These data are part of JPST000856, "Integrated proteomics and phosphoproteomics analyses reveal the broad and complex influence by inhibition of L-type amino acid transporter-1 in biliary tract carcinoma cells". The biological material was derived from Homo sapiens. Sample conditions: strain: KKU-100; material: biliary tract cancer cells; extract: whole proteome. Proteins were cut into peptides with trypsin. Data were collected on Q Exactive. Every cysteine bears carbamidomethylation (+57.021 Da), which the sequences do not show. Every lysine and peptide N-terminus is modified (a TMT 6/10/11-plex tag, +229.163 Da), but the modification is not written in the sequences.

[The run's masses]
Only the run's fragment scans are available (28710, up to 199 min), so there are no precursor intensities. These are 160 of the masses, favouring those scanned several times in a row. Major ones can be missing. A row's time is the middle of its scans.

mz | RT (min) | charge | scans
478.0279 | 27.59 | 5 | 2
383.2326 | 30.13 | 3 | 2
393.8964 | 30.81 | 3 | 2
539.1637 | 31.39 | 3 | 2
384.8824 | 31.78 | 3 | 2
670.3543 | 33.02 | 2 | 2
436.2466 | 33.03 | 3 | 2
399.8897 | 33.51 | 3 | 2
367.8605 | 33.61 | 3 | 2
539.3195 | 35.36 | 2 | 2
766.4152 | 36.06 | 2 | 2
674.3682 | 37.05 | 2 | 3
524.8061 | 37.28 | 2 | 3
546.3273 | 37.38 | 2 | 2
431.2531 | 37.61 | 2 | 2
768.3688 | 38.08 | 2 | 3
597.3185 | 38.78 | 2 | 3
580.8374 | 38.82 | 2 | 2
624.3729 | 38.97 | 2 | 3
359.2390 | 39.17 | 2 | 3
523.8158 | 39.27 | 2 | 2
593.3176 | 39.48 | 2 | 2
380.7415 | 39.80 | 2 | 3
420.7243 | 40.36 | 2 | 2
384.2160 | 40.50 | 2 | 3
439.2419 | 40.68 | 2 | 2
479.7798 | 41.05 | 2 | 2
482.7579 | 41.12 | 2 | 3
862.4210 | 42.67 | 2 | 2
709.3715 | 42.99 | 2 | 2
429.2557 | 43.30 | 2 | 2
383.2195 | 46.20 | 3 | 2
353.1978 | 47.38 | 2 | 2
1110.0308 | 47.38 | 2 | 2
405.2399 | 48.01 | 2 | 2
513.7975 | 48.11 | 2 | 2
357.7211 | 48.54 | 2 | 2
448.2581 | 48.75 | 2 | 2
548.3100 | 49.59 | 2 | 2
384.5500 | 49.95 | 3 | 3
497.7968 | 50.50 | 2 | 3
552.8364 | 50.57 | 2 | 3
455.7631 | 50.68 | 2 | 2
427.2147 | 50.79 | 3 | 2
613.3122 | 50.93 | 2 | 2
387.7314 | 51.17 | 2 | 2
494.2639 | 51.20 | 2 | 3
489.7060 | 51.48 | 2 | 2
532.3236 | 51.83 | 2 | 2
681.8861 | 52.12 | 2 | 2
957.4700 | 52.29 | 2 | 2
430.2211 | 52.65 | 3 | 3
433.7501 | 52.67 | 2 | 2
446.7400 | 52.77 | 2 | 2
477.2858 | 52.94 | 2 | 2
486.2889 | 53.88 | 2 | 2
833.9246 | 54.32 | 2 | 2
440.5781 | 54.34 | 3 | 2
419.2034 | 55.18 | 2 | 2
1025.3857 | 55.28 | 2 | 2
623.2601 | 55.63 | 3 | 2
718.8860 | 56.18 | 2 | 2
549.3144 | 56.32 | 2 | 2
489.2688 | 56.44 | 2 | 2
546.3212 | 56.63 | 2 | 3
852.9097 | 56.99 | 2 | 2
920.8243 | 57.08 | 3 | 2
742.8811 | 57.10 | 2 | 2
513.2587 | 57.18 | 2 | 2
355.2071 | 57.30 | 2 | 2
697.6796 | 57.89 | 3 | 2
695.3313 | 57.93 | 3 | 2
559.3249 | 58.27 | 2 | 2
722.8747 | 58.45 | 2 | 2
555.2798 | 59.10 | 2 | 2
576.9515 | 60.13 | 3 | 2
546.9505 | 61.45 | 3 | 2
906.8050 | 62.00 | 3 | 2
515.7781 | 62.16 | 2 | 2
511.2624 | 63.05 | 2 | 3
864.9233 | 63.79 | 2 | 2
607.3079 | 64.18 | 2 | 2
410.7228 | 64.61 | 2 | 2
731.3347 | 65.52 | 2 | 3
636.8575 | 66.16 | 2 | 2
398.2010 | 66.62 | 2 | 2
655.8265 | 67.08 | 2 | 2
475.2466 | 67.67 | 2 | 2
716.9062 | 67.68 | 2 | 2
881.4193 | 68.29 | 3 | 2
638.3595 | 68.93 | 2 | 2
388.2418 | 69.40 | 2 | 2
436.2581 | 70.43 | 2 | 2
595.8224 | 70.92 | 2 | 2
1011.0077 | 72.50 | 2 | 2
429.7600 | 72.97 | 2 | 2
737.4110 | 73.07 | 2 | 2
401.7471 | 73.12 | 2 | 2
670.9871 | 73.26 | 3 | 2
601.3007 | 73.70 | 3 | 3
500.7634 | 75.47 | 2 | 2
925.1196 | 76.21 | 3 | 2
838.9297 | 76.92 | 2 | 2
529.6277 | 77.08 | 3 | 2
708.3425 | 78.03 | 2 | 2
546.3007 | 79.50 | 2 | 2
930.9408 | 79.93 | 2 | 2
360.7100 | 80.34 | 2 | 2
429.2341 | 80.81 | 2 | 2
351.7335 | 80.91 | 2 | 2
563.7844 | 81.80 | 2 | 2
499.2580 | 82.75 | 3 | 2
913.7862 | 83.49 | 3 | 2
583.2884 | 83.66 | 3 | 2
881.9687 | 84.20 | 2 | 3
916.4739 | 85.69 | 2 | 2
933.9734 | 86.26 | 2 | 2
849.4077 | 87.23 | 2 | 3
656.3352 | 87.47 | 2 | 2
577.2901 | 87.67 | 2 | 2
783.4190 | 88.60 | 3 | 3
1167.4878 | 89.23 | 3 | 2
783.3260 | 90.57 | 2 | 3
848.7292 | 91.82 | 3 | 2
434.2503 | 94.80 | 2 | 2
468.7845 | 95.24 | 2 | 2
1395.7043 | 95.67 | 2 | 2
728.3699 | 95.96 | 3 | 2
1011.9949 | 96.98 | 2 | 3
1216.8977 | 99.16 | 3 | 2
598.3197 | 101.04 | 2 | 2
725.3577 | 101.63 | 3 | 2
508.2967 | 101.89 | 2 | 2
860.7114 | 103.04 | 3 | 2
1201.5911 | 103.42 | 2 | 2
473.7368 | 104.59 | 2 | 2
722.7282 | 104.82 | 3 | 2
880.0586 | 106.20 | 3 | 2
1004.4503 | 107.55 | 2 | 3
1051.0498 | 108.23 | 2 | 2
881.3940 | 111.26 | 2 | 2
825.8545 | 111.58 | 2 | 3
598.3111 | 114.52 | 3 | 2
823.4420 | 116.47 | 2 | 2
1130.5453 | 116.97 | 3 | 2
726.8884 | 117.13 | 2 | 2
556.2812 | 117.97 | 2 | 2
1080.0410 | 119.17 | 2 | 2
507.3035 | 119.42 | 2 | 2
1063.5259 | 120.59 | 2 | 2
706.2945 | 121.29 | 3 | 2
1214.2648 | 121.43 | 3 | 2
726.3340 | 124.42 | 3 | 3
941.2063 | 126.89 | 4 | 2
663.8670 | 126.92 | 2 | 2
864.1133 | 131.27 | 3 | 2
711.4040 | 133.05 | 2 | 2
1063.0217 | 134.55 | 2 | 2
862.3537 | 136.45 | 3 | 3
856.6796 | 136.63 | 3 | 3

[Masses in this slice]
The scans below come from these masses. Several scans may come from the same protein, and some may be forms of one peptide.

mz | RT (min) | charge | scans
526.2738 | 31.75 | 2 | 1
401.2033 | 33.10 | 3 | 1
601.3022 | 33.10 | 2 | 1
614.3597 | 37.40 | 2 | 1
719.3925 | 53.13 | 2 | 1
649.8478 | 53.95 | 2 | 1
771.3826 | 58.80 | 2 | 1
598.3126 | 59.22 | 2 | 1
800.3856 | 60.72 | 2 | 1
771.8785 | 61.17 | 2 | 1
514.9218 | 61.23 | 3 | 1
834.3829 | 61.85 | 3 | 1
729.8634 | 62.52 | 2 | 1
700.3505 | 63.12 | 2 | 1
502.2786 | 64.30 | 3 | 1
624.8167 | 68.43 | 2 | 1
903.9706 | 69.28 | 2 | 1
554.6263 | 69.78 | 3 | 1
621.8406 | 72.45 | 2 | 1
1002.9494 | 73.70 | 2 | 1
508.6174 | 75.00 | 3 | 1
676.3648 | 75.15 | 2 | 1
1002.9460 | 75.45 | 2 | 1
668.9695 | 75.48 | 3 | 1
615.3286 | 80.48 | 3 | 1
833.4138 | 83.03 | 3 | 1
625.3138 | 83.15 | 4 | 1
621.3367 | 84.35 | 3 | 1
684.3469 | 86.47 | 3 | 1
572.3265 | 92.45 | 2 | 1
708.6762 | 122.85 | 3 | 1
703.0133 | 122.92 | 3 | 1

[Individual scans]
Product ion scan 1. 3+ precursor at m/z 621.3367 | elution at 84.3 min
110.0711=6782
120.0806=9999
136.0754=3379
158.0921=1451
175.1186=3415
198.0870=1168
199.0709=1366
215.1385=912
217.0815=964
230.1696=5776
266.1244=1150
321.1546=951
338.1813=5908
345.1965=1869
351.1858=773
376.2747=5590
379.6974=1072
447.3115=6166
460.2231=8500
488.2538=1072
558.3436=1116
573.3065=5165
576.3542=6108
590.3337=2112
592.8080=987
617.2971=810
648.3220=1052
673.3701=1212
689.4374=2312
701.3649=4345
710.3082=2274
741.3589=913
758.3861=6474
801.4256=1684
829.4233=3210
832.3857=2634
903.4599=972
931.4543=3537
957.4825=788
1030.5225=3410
Putative peptide: DDLQGAQSEIEAK [0.99]
Ion assignments:
ion	m/z
SE-18 internal	199.0709
SE internal	217.0815
whole tag	230.1696
b1	345.1965
y1	376.2747
y2	447.3115
b2	460.2231
y3-18	558.3436
b3	573.3065
y3	576.3542
a4	673.3701
y4	689.4374
b4	701.3649
b5-17	741.3589
b5	758.3861
a6	801.4256
b6	829.4233
b7	957.4825

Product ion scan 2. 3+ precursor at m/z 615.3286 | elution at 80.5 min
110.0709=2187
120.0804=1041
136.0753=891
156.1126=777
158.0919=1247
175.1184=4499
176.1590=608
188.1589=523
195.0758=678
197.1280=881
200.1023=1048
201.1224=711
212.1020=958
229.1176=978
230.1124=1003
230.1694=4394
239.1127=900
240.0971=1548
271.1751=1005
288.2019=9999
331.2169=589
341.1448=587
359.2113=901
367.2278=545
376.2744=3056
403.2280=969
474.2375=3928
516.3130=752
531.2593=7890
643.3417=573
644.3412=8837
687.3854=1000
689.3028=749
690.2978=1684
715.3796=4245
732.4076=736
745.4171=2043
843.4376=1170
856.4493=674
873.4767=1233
Putative peptide: EDGLAQQQTQLN(deam)LR [0.99]
Ion assignments:
ion	m/z
y1-17	158.0919
y1	175.1184
AQ internal	200.1023
LN(deam)-28 internal	201.1224
QT-18 internal	212.1020
LN(deam) internal	229.1176
QT internal	230.1124
whole tag	230.1694
y2-17	271.1751
y2	288.2019
a1	331.2169
b1	359.2113
y3	403.2280
b2	474.2375
y4	516.3130
b3	531.2593
b4	644.3412
a5	687.3854
b5	715.3796
y6	745.4171
b6	843.4376
y7-17	856.4493
y7	873.4767

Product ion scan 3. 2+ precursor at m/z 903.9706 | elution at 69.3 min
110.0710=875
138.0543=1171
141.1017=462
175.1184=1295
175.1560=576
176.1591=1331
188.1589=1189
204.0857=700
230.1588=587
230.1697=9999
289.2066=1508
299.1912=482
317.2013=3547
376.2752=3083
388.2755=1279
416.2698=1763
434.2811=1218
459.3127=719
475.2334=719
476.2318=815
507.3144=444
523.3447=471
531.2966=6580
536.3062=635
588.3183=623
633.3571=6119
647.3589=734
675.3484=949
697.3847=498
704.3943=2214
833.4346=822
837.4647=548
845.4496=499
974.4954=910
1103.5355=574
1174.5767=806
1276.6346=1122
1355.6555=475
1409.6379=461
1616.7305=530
Putative peptide: SVN(deam)GSVAEEAPCK [0.99]
Ion assignments:
ion	m/z
whole tag	230.1697
a1	289.2066
b1	317.2013
y1	376.2752
a2	388.2755
b2	416.2698
b3	531.2966
y2	536.3062
b4	588.3183
y3	633.3571
a5	647.3589
b5	675.3484
y4	704.3943
y5	833.4346
b7	845.4496
b8	974.4954
b9	1103.5355
b10	1174.5767
y10	1276.6346

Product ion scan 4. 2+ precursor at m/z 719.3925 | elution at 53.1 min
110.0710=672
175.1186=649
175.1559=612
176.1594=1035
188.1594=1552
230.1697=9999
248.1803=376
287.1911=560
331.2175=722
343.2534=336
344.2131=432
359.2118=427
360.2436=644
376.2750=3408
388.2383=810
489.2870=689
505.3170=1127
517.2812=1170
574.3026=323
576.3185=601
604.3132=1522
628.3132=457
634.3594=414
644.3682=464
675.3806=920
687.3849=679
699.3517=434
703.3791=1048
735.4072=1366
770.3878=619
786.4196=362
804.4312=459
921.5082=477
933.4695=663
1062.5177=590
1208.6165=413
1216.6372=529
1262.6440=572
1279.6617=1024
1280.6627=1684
Putative peptide: GTESVTEEK [0.99]
Ion assignments:
ion	m/z
whole tag	230.1697
b1	287.1911
a2	360.2436
y1	376.2750
b2	388.2383
a3	489.2870
y2	505.3170
b3	517.2812
a4	576.3185
b4	604.3132
y3	634.3594
b5	703.3791
y4	735.4072
b6-18	786.4196
b6	804.4312
y6	921.5082
b7	933.4695
b8	1062.5177

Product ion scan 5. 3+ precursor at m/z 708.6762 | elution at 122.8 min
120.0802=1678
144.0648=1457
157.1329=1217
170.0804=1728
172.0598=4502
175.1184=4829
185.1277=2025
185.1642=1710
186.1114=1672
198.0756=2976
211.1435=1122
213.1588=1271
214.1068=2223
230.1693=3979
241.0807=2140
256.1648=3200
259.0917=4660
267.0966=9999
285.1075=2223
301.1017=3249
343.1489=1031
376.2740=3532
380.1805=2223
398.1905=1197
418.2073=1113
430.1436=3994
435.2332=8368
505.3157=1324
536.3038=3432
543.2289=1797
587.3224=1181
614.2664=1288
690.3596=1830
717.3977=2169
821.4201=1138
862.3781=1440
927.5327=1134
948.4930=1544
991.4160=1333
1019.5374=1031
Putative peptide: EEVCDEEALLGM(ox)DLVR via the M+1 peak [0.35]
Ion assignments:
ion	m/z
y1	175.1184
whole tag	230.1693
b3	587.3224
b5	862.3781
b6	991.4160

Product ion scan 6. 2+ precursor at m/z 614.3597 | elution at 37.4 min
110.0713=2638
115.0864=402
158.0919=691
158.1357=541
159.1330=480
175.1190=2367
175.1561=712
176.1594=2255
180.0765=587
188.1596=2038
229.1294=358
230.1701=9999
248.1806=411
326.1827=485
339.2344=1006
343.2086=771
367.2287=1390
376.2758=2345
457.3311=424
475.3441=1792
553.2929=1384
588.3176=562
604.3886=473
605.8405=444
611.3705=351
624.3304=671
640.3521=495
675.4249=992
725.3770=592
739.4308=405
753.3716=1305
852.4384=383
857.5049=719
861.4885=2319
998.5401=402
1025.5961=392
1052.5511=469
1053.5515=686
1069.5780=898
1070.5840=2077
Putative peptide: HGEAQ(deam)VK [0.99]
Ion assignments:
ion	m/z
Imm-H	110.0713
whole tag	230.1701
a1	339.2344
b1	367.2287
y1	376.2758
y2-18	457.3311
y2	475.3441
b3	553.2929
y3	604.3886
p-17^2	605.8405
b4	624.3304
y4	675.4249
a5	725.3770
b5	753.3716
b6	852.4384
y6	861.4885

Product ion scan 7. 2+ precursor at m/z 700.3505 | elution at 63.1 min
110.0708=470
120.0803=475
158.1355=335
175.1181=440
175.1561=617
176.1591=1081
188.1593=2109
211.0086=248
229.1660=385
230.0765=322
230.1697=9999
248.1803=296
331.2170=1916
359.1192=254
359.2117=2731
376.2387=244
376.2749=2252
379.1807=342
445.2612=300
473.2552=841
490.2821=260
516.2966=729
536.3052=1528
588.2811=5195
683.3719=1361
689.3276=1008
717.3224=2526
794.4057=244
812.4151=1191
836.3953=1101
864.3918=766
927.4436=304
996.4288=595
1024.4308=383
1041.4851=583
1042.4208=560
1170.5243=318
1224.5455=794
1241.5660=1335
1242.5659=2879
Putative peptide: ENDEFCK [0.99]
Ion assignments:
ion	m/z
Imm-F	120.0803
ND internal	230.0765
whole tag	230.1697
a1	331.2170
NDE internal	359.1192
b1	359.2117
y1	376.2749
a2	445.2612
b2	473.2552
y2	536.3052
b3	588.2811
y3	683.3719
a4	689.3276
b4	717.3224
y4-18	794.4057
y4	812.4151
a5	836.3953
b5	864.3918
y5	927.4436
a6	996.4288
b6	1024.4308
y6	1041.4851

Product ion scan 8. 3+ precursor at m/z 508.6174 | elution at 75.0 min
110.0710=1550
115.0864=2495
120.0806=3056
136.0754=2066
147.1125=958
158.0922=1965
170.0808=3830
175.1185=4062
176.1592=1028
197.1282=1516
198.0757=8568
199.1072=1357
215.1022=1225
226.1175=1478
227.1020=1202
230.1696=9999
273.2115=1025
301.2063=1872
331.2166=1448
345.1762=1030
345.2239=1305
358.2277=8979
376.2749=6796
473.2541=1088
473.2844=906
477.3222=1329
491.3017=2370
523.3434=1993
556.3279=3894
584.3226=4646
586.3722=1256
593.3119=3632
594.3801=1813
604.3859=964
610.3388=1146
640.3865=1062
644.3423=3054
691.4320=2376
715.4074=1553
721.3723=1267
Putative peptide: AGPEPQELQGIR [0.99]
Ion assignments:
ion	m/z
y1-17	158.0922
y1	175.1185
whole tag	230.1696
a1	273.2115
b1	301.2063
y3	345.2239
b2	358.2277
y4	473.2844
a4	556.3279
b4	584.3226
y6	715.4074

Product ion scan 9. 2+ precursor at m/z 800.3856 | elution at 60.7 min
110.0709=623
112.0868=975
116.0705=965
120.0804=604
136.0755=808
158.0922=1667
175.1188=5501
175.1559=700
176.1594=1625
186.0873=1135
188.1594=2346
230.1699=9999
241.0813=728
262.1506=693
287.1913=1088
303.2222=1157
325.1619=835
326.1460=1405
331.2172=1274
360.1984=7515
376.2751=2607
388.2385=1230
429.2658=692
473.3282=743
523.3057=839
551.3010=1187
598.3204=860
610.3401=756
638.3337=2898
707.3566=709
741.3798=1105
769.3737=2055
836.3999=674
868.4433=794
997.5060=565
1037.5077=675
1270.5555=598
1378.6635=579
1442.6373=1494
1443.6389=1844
Putative peptide: TGYSMVQEN(deam)GQR [0.99]
Ion assignments:
ion	m/z
Imm-R-17	112.0868
Imm-Y	136.0755
y1-17	158.0922
y1	175.1188
GQ internal	186.0873
whole tag	230.1699
a1	303.2222
b1	331.2172
y3	360.1984
b2	388.2385
a3	523.3057
b3	551.3010
a4	610.3401
b4	638.3337
a5	741.3798
b5	769.3737
b6	868.4433

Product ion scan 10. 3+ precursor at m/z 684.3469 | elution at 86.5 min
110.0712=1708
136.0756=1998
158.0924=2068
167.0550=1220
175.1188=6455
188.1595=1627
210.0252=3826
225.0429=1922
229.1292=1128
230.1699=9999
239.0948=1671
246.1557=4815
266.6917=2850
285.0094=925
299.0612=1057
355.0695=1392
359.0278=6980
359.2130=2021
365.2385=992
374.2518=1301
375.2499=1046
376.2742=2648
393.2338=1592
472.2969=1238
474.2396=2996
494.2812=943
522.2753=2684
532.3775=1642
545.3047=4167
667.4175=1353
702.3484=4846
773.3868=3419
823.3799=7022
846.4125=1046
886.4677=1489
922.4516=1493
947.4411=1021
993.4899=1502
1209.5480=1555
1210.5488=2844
Putative peptide: EDIN(deam)AIEMEEDKR [0.90]
Ion assignments:
ion	m/z
y1-17	158.0924
y1	175.1188
whole tag	230.1699
y2^2	266.6917
b1	359.2130
b2	474.2396
y2	532.3775
b4	702.3484
b5	773.3868
b6	886.4677

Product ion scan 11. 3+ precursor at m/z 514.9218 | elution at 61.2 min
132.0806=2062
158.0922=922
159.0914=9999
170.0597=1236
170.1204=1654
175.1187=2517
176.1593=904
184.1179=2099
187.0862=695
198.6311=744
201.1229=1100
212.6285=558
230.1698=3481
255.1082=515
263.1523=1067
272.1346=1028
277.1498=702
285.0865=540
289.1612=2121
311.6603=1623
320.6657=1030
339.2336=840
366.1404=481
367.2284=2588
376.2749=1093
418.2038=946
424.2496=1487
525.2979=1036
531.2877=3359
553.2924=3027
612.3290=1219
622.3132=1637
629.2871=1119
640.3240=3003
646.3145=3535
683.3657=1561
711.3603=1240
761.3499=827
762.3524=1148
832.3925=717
Putative peptide: HGESAWN(deam)LENR [0.99]
Ion assignments:
ion	m/z
y1-17	158.0922
Imm-W	159.0914
y1	175.1187
b1^2	184.1179
b2^2	212.6285
whole tag	230.1698
y2-17	272.1346
b3^2	277.1498
y2	289.1612
b4-18^2	311.6603
b4^2	320.6657
a1	339.2336
b1	367.2284
y3	418.2038
b2	424.2496
a3	525.2979
y4	531.2877
b3	553.2924
a4	612.3290
b4-18	622.3132
y5-17	629.2871
b4	640.3240
y5	646.3145
a5	683.3657
b5	711.3603
y6	832.3925

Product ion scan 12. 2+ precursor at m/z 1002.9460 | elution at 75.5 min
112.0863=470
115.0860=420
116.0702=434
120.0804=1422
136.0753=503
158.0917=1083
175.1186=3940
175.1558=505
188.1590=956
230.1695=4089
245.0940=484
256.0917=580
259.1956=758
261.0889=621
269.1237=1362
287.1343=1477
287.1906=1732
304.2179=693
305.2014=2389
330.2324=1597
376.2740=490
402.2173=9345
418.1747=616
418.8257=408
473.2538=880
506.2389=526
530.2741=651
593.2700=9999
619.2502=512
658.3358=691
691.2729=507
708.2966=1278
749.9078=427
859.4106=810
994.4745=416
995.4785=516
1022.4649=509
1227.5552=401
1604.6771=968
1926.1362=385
Putative peptide: GN(deam)AGQSNYGFAN(deam)SAMER [0.99]
Ion assignments:
ion	m/z
Imm-R-17	112.0863
Imm-F	120.0804
Imm-Y	136.0753
y1-17	158.0917
y1	175.1186
whole tag	230.1695
a1	259.1956
ME internal	261.0889
y2-17	287.1343
b1	287.1906
b2	402.2173
y3-17	418.1747
b3	473.2538
y4	506.2389
b4	530.2741
y5	593.2700
b5	658.3358
y6-17	691.2729
y6	708.2966
b7	859.4106
a8	994.4745
a8+i	995.4785
b8	1022.4649

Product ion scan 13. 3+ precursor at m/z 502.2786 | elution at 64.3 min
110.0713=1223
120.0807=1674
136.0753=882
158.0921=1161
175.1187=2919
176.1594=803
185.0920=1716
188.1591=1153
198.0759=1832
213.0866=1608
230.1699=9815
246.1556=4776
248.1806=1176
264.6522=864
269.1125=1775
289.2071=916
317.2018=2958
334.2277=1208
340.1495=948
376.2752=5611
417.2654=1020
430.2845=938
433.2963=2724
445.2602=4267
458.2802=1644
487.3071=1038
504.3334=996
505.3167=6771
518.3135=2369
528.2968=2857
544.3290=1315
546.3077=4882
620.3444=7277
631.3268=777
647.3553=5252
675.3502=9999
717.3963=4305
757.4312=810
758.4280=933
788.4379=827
Putative peptide: SQTELPDEK [0.99]
Ion assignments:
ion	m/z
PD-28 internal	185.0920
PD internal	213.0866
whole tag	230.1699
a1	289.2071
b1	317.2018
y1	376.2752
a2	417.2654
b2	445.2602
y2-18	487.3071
y2	505.3167
a3	518.3135
b3-18	528.2968
b3	546.3077
y3	620.3444
a4	647.3553
b4	675.3502
y4	717.3963
b5	788.4379

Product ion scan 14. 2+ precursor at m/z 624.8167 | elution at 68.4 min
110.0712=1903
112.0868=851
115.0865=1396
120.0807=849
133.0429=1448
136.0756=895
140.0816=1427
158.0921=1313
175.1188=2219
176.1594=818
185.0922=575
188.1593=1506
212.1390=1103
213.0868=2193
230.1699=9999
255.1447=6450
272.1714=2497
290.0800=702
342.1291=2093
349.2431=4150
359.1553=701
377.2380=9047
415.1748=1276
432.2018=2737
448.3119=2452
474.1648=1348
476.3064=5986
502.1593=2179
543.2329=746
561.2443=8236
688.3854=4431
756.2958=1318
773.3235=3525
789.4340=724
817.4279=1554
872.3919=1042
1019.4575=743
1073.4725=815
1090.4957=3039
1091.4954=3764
Putative peptide: FVPDECPR [0.99]
Ion assignments:
ion	m/z
Imm-R-17	112.0868
Imm-F	120.0807
Imm-C(cam)	133.0429
y1-17	158.0921
y1	175.1188
PD-28 internal	185.0922
PD internal	213.0868
whole tag	230.1699
y2-17	255.1447
y2	272.1714
EC internal	290.0800
PDE internal	342.1291
a1	349.2431
b1	377.2380
y3-17	415.1748
y3	432.2018
a2	448.3119
b2	476.3064
PDEC internal	502.1593
y4-18	543.2329
y4	561.2443
b4	688.3854
y6-17	756.2958
y6	773.3235
a5	789.4340
b5	817.4279
y7	872.3919

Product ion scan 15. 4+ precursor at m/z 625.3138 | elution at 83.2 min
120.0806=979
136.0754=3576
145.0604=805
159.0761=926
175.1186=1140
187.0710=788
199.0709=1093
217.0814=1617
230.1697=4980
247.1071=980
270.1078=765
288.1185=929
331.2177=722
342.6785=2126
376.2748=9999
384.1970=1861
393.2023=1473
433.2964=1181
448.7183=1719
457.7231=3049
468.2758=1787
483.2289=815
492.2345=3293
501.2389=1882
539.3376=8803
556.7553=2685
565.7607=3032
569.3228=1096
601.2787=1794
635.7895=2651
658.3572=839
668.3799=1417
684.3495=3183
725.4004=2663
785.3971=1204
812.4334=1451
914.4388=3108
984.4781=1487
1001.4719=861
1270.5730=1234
Putative peptide: THTDTESEASILGDSGEYK [0.99]
Ion assignments:
ion	m/z
Imm-Y	136.0754
SG internal	145.0604
AS internal	159.0761
GE internal	187.0710
TD-18 internal	199.0709
TD internal	217.0814
whole tag	230.1697
SEA-18 internal	270.1078
SEA internal	288.1185
b1	331.2177
b4^2	342.6785
y1	376.2748
b5-18^2	384.1970
b5^2	393.2023
b6-18^2	448.7183
b6^2	457.7231
b2	468.2758
y16^4	483.2289
b7-18^2	492.2345
b7^2	501.2389
y2	539.3376
b8-18^2	556.7553
b8^2	565.7607
b3	569.3228
b9^2	601.2787
b10-18^2	635.7895
y3	668.3799
b4	684.3495
y4	725.4004
b5	785.3971
y5	812.4334
b6	914.4388
y7	984.4781
b7	1001.4719
b10-18	1270.5730

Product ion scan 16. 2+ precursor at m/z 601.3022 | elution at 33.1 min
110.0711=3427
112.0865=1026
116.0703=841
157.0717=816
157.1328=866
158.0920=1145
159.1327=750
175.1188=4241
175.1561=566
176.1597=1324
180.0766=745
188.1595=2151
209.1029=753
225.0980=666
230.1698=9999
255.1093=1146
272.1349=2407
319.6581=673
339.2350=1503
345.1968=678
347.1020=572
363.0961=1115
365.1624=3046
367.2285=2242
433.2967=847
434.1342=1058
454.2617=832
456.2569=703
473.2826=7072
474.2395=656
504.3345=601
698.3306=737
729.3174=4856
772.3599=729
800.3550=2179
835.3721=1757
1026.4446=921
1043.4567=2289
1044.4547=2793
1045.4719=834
Putative peptide: HSCDALNR [0.99]
Ion assignments:
ion	m/z
Imm-H	110.0711
Imm-R-17	112.0865
y1-17	158.0920
y1	175.1188
whole tag	230.1698
y2-17	272.1349
a1	339.2350
CDA internal	347.1020
SCD internal	363.0961
b4^2	365.1624
b1	367.2285
SCDA internal	434.1342
b2	454.2617
y4-17	456.2569
y4	473.2826
b4	729.3174
a5	772.3599
b5	800.3550
y7	835.3721

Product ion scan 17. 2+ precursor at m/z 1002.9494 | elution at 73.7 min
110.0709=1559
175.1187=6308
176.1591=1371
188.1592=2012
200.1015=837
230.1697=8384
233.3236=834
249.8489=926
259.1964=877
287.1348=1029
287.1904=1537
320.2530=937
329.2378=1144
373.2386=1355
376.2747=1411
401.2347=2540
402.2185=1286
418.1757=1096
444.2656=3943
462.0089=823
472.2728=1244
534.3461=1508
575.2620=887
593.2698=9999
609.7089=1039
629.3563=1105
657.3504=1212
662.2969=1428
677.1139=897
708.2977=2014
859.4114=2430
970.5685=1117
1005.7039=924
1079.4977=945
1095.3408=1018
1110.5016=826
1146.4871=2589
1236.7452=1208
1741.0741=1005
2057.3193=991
The same precursor as scan 12, but 2 min earlier. A modification may sit on another residue here, which would move the fragments between the two sites. Recurring here: that scan's b1, b7, y1, y5 and y6.
Putative peptide: GNAGQSN(deam)YGFAN(deam)SAMER [0.98]
Ion assignments:
ion	m/z
y1	175.1187
whole tag	230.1697
a1	259.1964
y2-17	287.1348
b1	287.1904
a2	373.2386
b2	401.2347
y3-17	418.1757
b3	472.2728
y5-18	575.2620
y5	593.2698
a5	629.3563
b5	657.3504
y6	708.2977
b7	859.4114
b9	1079.4977
y10	1146.4871

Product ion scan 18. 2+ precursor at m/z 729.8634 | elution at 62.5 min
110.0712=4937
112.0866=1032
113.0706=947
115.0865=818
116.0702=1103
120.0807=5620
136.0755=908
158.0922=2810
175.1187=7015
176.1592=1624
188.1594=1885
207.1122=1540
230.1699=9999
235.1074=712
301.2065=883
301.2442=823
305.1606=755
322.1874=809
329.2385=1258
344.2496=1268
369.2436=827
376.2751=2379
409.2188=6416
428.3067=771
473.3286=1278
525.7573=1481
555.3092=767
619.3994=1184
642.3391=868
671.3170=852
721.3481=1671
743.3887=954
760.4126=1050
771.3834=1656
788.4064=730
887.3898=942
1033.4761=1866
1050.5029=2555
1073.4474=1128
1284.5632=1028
Putative peptide: RGESEFDSFR [0.99]
Ion assignments:
ion	m/z
Imm-R-17	112.0866
Imm-F	120.0807
y1-17	158.0922
y1	175.1187
SF-28 internal	207.1122
whole tag	230.1699
SF internal	235.1074
y2-17	305.1606
y2	322.1874
y3	409.2188
b7^2	525.7573
b3-17	555.3092
b4-17	642.3391
y5	671.3170
p-17^2	721.3481
a5	760.4126
b5-17	771.3834
b5	788.4064
y7	887.3898
b7-17	1033.4761
b7	1050.5029
y9	1073.4474

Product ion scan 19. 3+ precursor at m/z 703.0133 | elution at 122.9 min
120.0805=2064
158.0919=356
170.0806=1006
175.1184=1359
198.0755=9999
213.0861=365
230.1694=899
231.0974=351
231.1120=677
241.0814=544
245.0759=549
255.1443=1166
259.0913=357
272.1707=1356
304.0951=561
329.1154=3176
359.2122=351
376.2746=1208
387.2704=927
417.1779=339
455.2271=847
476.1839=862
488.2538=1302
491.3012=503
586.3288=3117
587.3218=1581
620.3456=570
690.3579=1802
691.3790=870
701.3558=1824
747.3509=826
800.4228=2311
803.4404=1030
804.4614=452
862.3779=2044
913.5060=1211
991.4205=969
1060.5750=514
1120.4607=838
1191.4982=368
Putative peptide: EEVCDEEALLGMDLVR [0.99]
Ion assignments:
ion	m/z
y1-17	158.0919
y1	175.1184
whole tag	230.1694
GMD internal	304.0951
b1	359.2122
y3	387.2704
LGMD internal	417.1779
b2	488.2538
b3	587.3218
y6	690.3579
b4	747.3509
y7	803.4404
b5	862.3779
b6	991.4205
b7	1120.4607
b8	1191.4982

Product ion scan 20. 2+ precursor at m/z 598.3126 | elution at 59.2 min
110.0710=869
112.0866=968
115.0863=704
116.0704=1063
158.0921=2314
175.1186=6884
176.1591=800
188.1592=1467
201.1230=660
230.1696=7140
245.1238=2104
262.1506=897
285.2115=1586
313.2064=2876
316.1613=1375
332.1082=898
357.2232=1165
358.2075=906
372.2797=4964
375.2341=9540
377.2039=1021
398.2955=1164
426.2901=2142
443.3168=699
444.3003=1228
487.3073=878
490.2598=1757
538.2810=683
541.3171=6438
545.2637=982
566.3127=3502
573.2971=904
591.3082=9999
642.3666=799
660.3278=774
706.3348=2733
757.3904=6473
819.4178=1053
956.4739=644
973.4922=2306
Putative peptide: M(ox)IN(deam)TDLSR [0.99]
Ion assignments:
ion	m/z
Imm-R-17	112.0866
y1-17	158.0921
y1	175.1186
LS internal	201.1230
whole tag	230.1696
y2-17	245.1238
y2	262.1506
N(deam)TD internal	332.1082
y3-18	357.2232
y3-17	358.2075
y3	375.2341
b1	377.2039
b2-64	426.2901
y4	490.2598
b3-64	541.3171
p-64^2	566.3127
y5-18	573.2971
y5	591.3082
b4-64	642.3666
y6	706.3348
b5-64	757.3904
y7	819.4178

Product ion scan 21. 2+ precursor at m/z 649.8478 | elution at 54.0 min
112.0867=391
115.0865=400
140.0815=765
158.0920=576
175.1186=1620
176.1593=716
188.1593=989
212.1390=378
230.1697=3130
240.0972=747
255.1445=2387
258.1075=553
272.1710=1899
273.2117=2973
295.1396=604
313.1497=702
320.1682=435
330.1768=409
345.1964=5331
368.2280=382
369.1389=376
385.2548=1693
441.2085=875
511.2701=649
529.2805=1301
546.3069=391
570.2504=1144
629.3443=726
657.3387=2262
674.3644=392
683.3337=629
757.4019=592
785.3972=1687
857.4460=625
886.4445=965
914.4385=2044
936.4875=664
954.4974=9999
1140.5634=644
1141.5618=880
Putative peptide: DPSQQELPR [0.99]
Ion assignments:
ion	m/z
Imm-R-17	112.0867
y1-17	158.0920
y1	175.1186
whole tag	230.1697
QE-18 internal	240.0972
y2-17	255.1445
QE internal	258.1075
y2	272.1710
PSQ-18 internal	295.1396
PSQ internal	313.1497
b1	345.1964
y3-17	368.2280
y3	385.2548
PSQQ internal	441.2085
b3-18	511.2701
b3	529.2805
PSQQE internal	570.2504
a4	629.3443
b4	657.3387
PSQQEL internal	683.3337
a5	757.4019
b5	785.3972
y7	857.4460
a6	886.4445
b6	914.4385
y8-18	936.4875
y8	954.4974

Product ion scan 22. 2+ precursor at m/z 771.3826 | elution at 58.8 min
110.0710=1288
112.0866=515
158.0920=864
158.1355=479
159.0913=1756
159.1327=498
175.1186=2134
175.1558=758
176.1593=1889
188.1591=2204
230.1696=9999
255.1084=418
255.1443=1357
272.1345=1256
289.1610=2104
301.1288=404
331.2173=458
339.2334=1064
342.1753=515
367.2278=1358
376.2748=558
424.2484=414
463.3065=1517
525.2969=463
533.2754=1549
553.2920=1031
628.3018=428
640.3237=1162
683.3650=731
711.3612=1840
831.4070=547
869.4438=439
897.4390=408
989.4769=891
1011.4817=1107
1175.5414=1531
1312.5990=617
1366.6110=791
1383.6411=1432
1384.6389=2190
Against scan 11, this peptide measures about 0.99 Da lighter. The peaks in common include scan 11's b1, b2, b3, b4, b5, y1 and y2. Moved by the same mass: that scan's y6 to 831.4070.
Putative peptide: HGESAWNLENR [0.90]
Ion assignments:
ion	m/z
Imm-H	110.0710
Imm-R-17	112.0866
y1-17	158.0920
Imm-W	159.0913
y1	175.1186
whole tag	230.1696
y2-17	272.1345
y2	289.1610
WN internal	301.1288
a1	339.2334
b1	367.2278
b2	424.2484
a3	525.2969
b3	553.2920
y5-17	628.3018
b4	640.3237
a5	683.3650
b5	711.3612
y6	831.4070
a6	869.4438
b6	897.4390
y8	989.4769
b7	1011.4817
y10	1175.5414

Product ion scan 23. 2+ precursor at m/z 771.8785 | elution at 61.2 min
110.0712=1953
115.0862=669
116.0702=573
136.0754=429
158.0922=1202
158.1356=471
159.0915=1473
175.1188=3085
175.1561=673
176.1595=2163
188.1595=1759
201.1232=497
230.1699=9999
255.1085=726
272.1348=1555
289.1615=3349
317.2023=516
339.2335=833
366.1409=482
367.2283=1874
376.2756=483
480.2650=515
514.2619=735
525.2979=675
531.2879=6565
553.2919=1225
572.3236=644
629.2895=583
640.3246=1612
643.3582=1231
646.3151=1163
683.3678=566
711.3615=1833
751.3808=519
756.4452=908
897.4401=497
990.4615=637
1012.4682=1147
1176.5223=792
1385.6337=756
The same neutral mass as scan 11, at another charge and at about the same time. Recurring here: scan 11's b1, b3, b4, b5, y1, y2, y4 and y5.
Putative peptide: HGESAWN(deam)LENR [0.99]
Ion assignments:
ion	m/z
Imm-H	110.0712
y1-17	158.0922
Imm-W	159.0915
y1	175.1188
whole tag	230.1699
y2-17	272.1348
y2	289.1615
a1	339.2335
b1	367.2283
y4-17	514.2619
a3	525.2979
y4	531.2879
b3	553.2919
y5-17	629.2895
b4	640.3246
y5	646.3151
a5	683.3678
b5	711.3615
b6	897.4401
y8	990.4615
b7	1012.4682
y10	1176.5223

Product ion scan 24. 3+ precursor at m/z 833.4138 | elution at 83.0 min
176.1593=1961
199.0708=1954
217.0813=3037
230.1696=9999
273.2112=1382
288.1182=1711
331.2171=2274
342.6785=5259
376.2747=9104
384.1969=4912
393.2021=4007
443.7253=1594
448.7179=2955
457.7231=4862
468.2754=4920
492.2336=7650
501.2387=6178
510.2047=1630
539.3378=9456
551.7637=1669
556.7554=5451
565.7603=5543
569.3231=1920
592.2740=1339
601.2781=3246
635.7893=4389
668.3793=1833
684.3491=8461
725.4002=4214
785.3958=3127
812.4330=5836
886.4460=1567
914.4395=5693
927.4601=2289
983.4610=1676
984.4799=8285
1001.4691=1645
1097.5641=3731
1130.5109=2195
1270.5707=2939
The same neutral mass as scan 15, at another charge and at about the same time. The peaks in common include scan 15's b8^2, b9^2, y1, y2, y3, y4, y5 and y7.
Putative peptide: THTDTESEASILGDSGEYK [0.99]
Ion assignments:
ion	m/z
TD-18 internal	199.0708
TD internal	217.0813
whole tag	230.1696
SEA internal	288.1182
b1	331.2171
b4^2	342.6785
y1	376.2747
b5-18^2	384.1969
b5^2	393.2021
b6-18^2	448.7179
b6^2	457.7231
b2	468.2754
b7-18^2	492.2336
b7^2	501.2387
y2	539.3378
b8-18^2	556.7554
b8^2	565.7603
b3	569.3231
b9-18^2	592.2740
b9^2	601.2781
b10-18^2	635.7893
y3	668.3793
b4	684.3491
y4	725.4002
b5	785.3958
y5	812.4330
a6	886.4460
b6	914.4395
y6	927.4601
b7-18	983.4610
y7	984.4799
b7	1001.4691
y8	1097.5641
b8	1130.5109
b10-18	1270.5707

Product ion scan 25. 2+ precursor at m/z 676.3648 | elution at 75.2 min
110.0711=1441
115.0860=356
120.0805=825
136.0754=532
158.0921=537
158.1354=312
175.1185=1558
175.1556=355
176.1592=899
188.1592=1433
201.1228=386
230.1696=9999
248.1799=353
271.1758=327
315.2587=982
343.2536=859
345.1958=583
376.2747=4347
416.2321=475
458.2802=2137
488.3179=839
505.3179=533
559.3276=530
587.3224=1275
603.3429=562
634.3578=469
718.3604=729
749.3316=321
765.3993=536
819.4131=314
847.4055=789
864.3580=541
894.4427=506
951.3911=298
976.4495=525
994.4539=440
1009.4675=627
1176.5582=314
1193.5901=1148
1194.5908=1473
Putative peptide: IDEMEEK [0.99]
Ion assignments:
ion	m/z
whole tag	230.1696
a1	315.2587
b1	343.2536
y1	376.2747
b2	458.2802
y2	505.3179
a3	559.3276
b3	587.3224
y3	634.3578
b4	718.3604
y4	765.3993
a5	819.4131
b5	847.4055
y5	894.4427
b6	976.4495
y6	1009.4675
Likely interfering peptide: MGESDDSILR [z=2] - y1 175.1185, y4 488.3179, y5 603.3429, b5 749.3316, b6 864.3580, b7 951.3911

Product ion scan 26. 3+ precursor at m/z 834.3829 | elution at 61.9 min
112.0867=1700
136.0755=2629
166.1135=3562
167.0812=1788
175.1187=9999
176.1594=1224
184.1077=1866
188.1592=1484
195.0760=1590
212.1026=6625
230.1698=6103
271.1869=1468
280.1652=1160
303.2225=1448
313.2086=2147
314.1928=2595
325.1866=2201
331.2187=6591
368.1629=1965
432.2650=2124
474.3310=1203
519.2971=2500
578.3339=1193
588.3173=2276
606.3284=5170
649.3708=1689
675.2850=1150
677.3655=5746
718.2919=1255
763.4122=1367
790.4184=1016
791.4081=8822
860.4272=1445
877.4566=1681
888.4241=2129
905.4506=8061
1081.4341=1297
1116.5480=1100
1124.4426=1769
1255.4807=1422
Putative peptide: TTSSANNPNLMYQDECDRR [0.99]
Ion assignments:
ion	m/z
Imm-R-17	112.0867
Imm-Y	136.0755
y2^2	166.1135
y1	175.1187
NP-28 internal	184.1077
NP internal	212.1026
whole tag	230.1698
a1	303.2225
y2-18	313.2086
y2-17	314.1928
PNL internal	325.1866
b1	331.2187
y5^2	368.1629
b2	432.2650
b3	519.2971
a4	578.3339
b4-18	588.3173
b4	606.3284
a5	649.3708
b5	677.3655
y5-17	718.2919
a6	763.4122
b6	791.4081
a7	877.4566
b7-17	888.4241
b7	905.4506
b9	1116.5480
y8-17	1124.4426
y9-17	1255.4807

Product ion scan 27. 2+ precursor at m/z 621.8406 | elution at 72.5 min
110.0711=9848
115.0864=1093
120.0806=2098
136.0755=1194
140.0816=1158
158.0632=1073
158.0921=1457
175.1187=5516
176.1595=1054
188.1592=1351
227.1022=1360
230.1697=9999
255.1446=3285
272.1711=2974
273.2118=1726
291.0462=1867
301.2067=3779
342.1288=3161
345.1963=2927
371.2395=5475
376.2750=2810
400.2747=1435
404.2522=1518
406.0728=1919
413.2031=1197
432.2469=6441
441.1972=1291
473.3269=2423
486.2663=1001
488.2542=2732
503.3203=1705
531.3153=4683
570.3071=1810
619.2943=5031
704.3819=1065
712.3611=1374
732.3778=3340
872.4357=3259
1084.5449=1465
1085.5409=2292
Putative peptide: AMVPEDVPR [0.99]
Ion assignments:
ion	m/z
y1-17	158.0921
y1	175.1187
whole tag	230.1697
y2-17	255.1446
y2	272.1711
a1	273.2118
b1	301.2067
PED internal	342.1288
y3	371.2395
a2	404.2522
b2	432.2469
VPED internal	441.1972
y4	486.2663
a3	503.3203
b3	531.3153
y6	712.3611
b6	872.4357

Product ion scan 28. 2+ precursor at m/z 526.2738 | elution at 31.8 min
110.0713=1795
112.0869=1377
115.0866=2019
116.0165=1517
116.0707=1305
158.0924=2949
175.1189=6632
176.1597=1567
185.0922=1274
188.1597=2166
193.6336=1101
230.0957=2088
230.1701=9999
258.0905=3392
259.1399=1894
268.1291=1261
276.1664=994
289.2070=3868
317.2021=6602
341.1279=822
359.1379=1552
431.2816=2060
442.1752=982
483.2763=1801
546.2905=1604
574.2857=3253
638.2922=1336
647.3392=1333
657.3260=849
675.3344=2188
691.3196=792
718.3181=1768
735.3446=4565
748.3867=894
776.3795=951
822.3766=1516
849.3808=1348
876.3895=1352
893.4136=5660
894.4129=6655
Putative peptide: SPCTTTR [0.99]
Ion assignments:
ion	m/z
Imm-R-17	112.0869
y1-17	158.0924
y1	175.1189
PC-28 internal	230.0957
whole tag	230.1701
PC internal	258.0905
y2-17	259.1399
y2	276.1664
a1	289.2070
b1	317.2021
PCT-18 internal	341.1279
PCT internal	359.1379
a3	546.2905
b3	574.2857
y5	638.2922
a4	647.3392
b4-18	657.3260
b4	675.3344
y6-17	718.3181
y6	735.3446
a5	748.3867
b5	776.3795

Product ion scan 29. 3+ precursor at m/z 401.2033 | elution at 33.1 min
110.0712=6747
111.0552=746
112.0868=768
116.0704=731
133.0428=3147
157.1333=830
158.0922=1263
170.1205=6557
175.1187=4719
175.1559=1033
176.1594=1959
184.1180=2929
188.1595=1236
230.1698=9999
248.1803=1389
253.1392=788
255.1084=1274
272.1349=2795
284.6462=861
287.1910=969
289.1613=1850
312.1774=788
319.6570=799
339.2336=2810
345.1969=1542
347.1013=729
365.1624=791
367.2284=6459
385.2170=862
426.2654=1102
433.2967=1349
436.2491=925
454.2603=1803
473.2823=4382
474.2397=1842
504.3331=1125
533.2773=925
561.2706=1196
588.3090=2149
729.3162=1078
Same neutral mass as scan 16, at another charge and at about the same time. Recurring here: scan 16's b1, b2, b4, b4^2, y1 and y4.
Putative peptide: HSCDALNR [0.99]
Ion assignments:
ion	m/z
Imm-H	110.0712
Imm-R-17	112.0868
Imm-C(cam)	133.0428
y1-17	158.0922
y1	175.1187
b1^2	184.1180
whole tag	230.1698
y2-17	272.1349
y2	289.1613
a1	339.2336
CDA internal	347.1013
b4^2	365.1624
b1	367.2284
y3-17	385.2170
a2	426.2654
b2-18	436.2491
b2	454.2603
y4	473.2823
y5	588.3090
b4	729.3162

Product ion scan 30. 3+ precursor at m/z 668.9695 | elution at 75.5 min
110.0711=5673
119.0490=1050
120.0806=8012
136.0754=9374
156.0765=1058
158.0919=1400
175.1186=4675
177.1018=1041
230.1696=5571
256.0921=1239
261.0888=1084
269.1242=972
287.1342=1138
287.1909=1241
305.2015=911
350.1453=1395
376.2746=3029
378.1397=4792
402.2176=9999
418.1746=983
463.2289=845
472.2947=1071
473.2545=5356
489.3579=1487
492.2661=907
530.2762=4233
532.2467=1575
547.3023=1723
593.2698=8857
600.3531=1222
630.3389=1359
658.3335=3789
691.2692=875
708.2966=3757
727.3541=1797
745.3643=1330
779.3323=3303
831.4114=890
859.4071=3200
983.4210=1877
Same neutral mass as scan 17, in a different charge state, but 2 min later. A modification may sit on another residue here, which would move the fragments between the two sites. Shared peaks include that scan's b1, b7, y1, y5 and y6.
Putative peptide: GN(deam)AGQSNYGFAN(deam)SAMER [0.99]
Ion assignments:
ion	m/z
Imm-F	120.0806
Imm-Y	136.0754
y1-17	158.0919
y1	175.1186
whole tag	230.1696
ME internal	261.0888
y2-17	287.1342
b1	287.1909
b2	402.2176
y3-17	418.1746
b3	473.2545
b4	530.2762
y5	593.2698
a5	630.3389
b5	658.3335
y6-17	691.2692
y6	708.2966
b6-18	727.3541
b6	745.3643
y7	779.3323
a7	831.4114
b7	859.4071
y9	983.4210

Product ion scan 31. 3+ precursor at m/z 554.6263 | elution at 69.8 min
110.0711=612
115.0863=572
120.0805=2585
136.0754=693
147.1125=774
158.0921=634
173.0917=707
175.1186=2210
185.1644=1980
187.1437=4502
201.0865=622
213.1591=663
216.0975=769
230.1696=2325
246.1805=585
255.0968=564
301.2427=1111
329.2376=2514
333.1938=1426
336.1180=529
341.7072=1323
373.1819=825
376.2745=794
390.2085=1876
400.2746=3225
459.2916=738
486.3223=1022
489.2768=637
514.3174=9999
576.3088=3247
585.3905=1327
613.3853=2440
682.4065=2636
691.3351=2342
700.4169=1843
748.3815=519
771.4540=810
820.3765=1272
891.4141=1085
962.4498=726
Putative peptide: VANVSAAEDSVSQR [0.99]
Ion assignments:
ion	m/z
y1-17	158.0921
AE-28 internal	173.0917
y1	175.1186
AE internal	201.0865
SQ internal	216.0975
whole tag	230.1696
a1	301.2427
b1	329.2376
y3-17	373.1819
y3	390.2085
b2	400.2746
a3	486.3223
y4	489.2768
b3	514.3174
y5	576.3088
a4	585.3905
b4	613.3853
b5-18	682.4065
y6	691.3351
b5	700.4169
b6	771.4540
y7	820.3765
y8	891.4141
y9	962.4498

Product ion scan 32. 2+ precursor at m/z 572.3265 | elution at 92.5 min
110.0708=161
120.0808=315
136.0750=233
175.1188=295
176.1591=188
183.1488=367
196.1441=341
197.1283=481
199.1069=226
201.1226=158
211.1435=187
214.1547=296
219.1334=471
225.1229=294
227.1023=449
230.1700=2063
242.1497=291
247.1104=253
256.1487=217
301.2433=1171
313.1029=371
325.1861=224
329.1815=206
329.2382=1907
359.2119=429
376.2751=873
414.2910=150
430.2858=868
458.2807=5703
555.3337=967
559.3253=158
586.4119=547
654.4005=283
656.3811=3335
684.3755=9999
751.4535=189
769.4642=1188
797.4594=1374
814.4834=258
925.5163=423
Putative peptide: VEPEIQLS [0.99]
Ion assignments:
ion	m/z
EP-28 internal	199.1069
y2-18	201.1226
IQ-28 internal	214.1547
y2	219.1334
EP internal	227.1023
whole tag	230.1700
IQ internal	242.1497
a1	301.2433
y3-18	329.1815
b1	329.2382
a2	430.2858
b2	458.2807
b3	555.3337
a4	656.3811
b4	684.3755
a5	769.4642
b5	797.4594
b6	925.5163

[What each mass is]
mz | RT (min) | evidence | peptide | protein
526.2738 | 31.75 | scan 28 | SPCTTTR | TNFRSF10A (or a close relative)
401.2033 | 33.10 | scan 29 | HSCDALNR | PDXDC1
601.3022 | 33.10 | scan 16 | HSCDALNR | PDXDC1
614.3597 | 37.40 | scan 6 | HGEAQ(deam)VK | PGAM1 (or a close relative)
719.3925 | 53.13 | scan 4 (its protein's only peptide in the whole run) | GTESVTEEK | STAT6 (rests on one peptide)
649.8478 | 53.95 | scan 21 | DPSQQELPR | FASN
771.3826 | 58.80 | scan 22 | HGESAWNLENR | PGAM1
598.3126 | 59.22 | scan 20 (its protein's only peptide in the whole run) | M(ox)IN(deam)TDLSR | RPL4 (rests on one peptide)
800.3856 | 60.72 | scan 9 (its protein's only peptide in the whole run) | TGYSMVQEN(deam)GQR | RBM47 (rests on one peptide)
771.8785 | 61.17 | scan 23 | HGESAWN(deam)LENR | PGAM1
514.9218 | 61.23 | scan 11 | HGESAWN(deam)LENR | PGAM1
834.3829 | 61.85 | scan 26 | TTSSANNPNLMYQDECDRR | DDX17
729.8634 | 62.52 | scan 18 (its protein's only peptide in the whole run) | RGESEFDSFR | YTHDC2 (rests on one peptide)
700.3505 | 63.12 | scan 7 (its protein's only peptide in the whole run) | ENDEFCK | SORD (rests on one peptide)
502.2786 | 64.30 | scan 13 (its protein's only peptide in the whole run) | SQTELPDEK | POP1 (rests on one peptide)
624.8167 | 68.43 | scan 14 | FVPDECPR | FKBP9
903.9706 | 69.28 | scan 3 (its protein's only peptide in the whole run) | SVN(deam)GSVAEEAPCK | AKAP17A (rests on one peptide)
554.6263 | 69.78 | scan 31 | VANVSAAEDSVSQR | DDX56
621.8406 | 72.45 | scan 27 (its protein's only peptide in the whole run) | AMVPEDVPR | KMT2B (rests on one peptide)
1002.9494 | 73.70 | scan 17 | GNAGQSN(deam)YGFAN(deam)SAMER | FASN
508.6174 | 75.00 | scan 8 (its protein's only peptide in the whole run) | AGPEPQELQGIR | RIN1 (rests on one peptide)
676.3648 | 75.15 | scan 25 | IDEMEEK | SLMAP
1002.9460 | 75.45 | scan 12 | GN(deam)AGQSNYGFAN(deam)SAMER | FASN
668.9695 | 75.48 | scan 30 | GN(deam)AGQSNYGFAN(deam)SAMER | FASN
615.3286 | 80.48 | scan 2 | EDGLAQQQTQLN(deam)LR | FASN
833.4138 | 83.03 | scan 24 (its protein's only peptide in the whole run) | THTDTESEASILGDSGEYK | PTRH2 (rests on one peptide)
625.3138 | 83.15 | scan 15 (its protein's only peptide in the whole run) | THTDTESEASILGDSGEYK | PTRH2 (rests on one peptide)
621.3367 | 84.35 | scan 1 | DDLQGAQSEIEAK | SLMAP
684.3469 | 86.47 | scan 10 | EDIN(deam)AIEMEEDKR | RBM25
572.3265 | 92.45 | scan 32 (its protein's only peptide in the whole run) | VEPEIQLS | DHRS13 (rests on one peptide)
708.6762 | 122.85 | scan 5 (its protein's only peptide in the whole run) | EEVCDEEALLGM(ox)DLVR via the M+1 peak (only a guess) | SCRN3, if the peptide is right (rests on one peptide)
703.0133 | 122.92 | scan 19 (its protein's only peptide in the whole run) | EEVCDEEALLGMDLVR | SCRN3 (rests on one peptide)

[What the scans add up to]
- Scans 1 and 25: 2 peptides of Sarcolemmal membrane-associated protein (SLMAP, Q14BN4). These scans cover residues 346-352 and 484-496 of its 828 residues.
- Scans 2, 12, 17, 21 and 30: 3 peptides of Fatty acid synthase (FASN, P49327). These scans cover residues 1172-1180, 2027-2043 and 2207-2220 of its 2511 residues.
- Scans 6, 11, 22 and 23: 2 peptides of Phosphoglycerate mutase 1 (PGAM1, P18669). These scans cover residues 11-21 and 107-113 of its 254 residues. 1 of the peptides could also come from a close relative.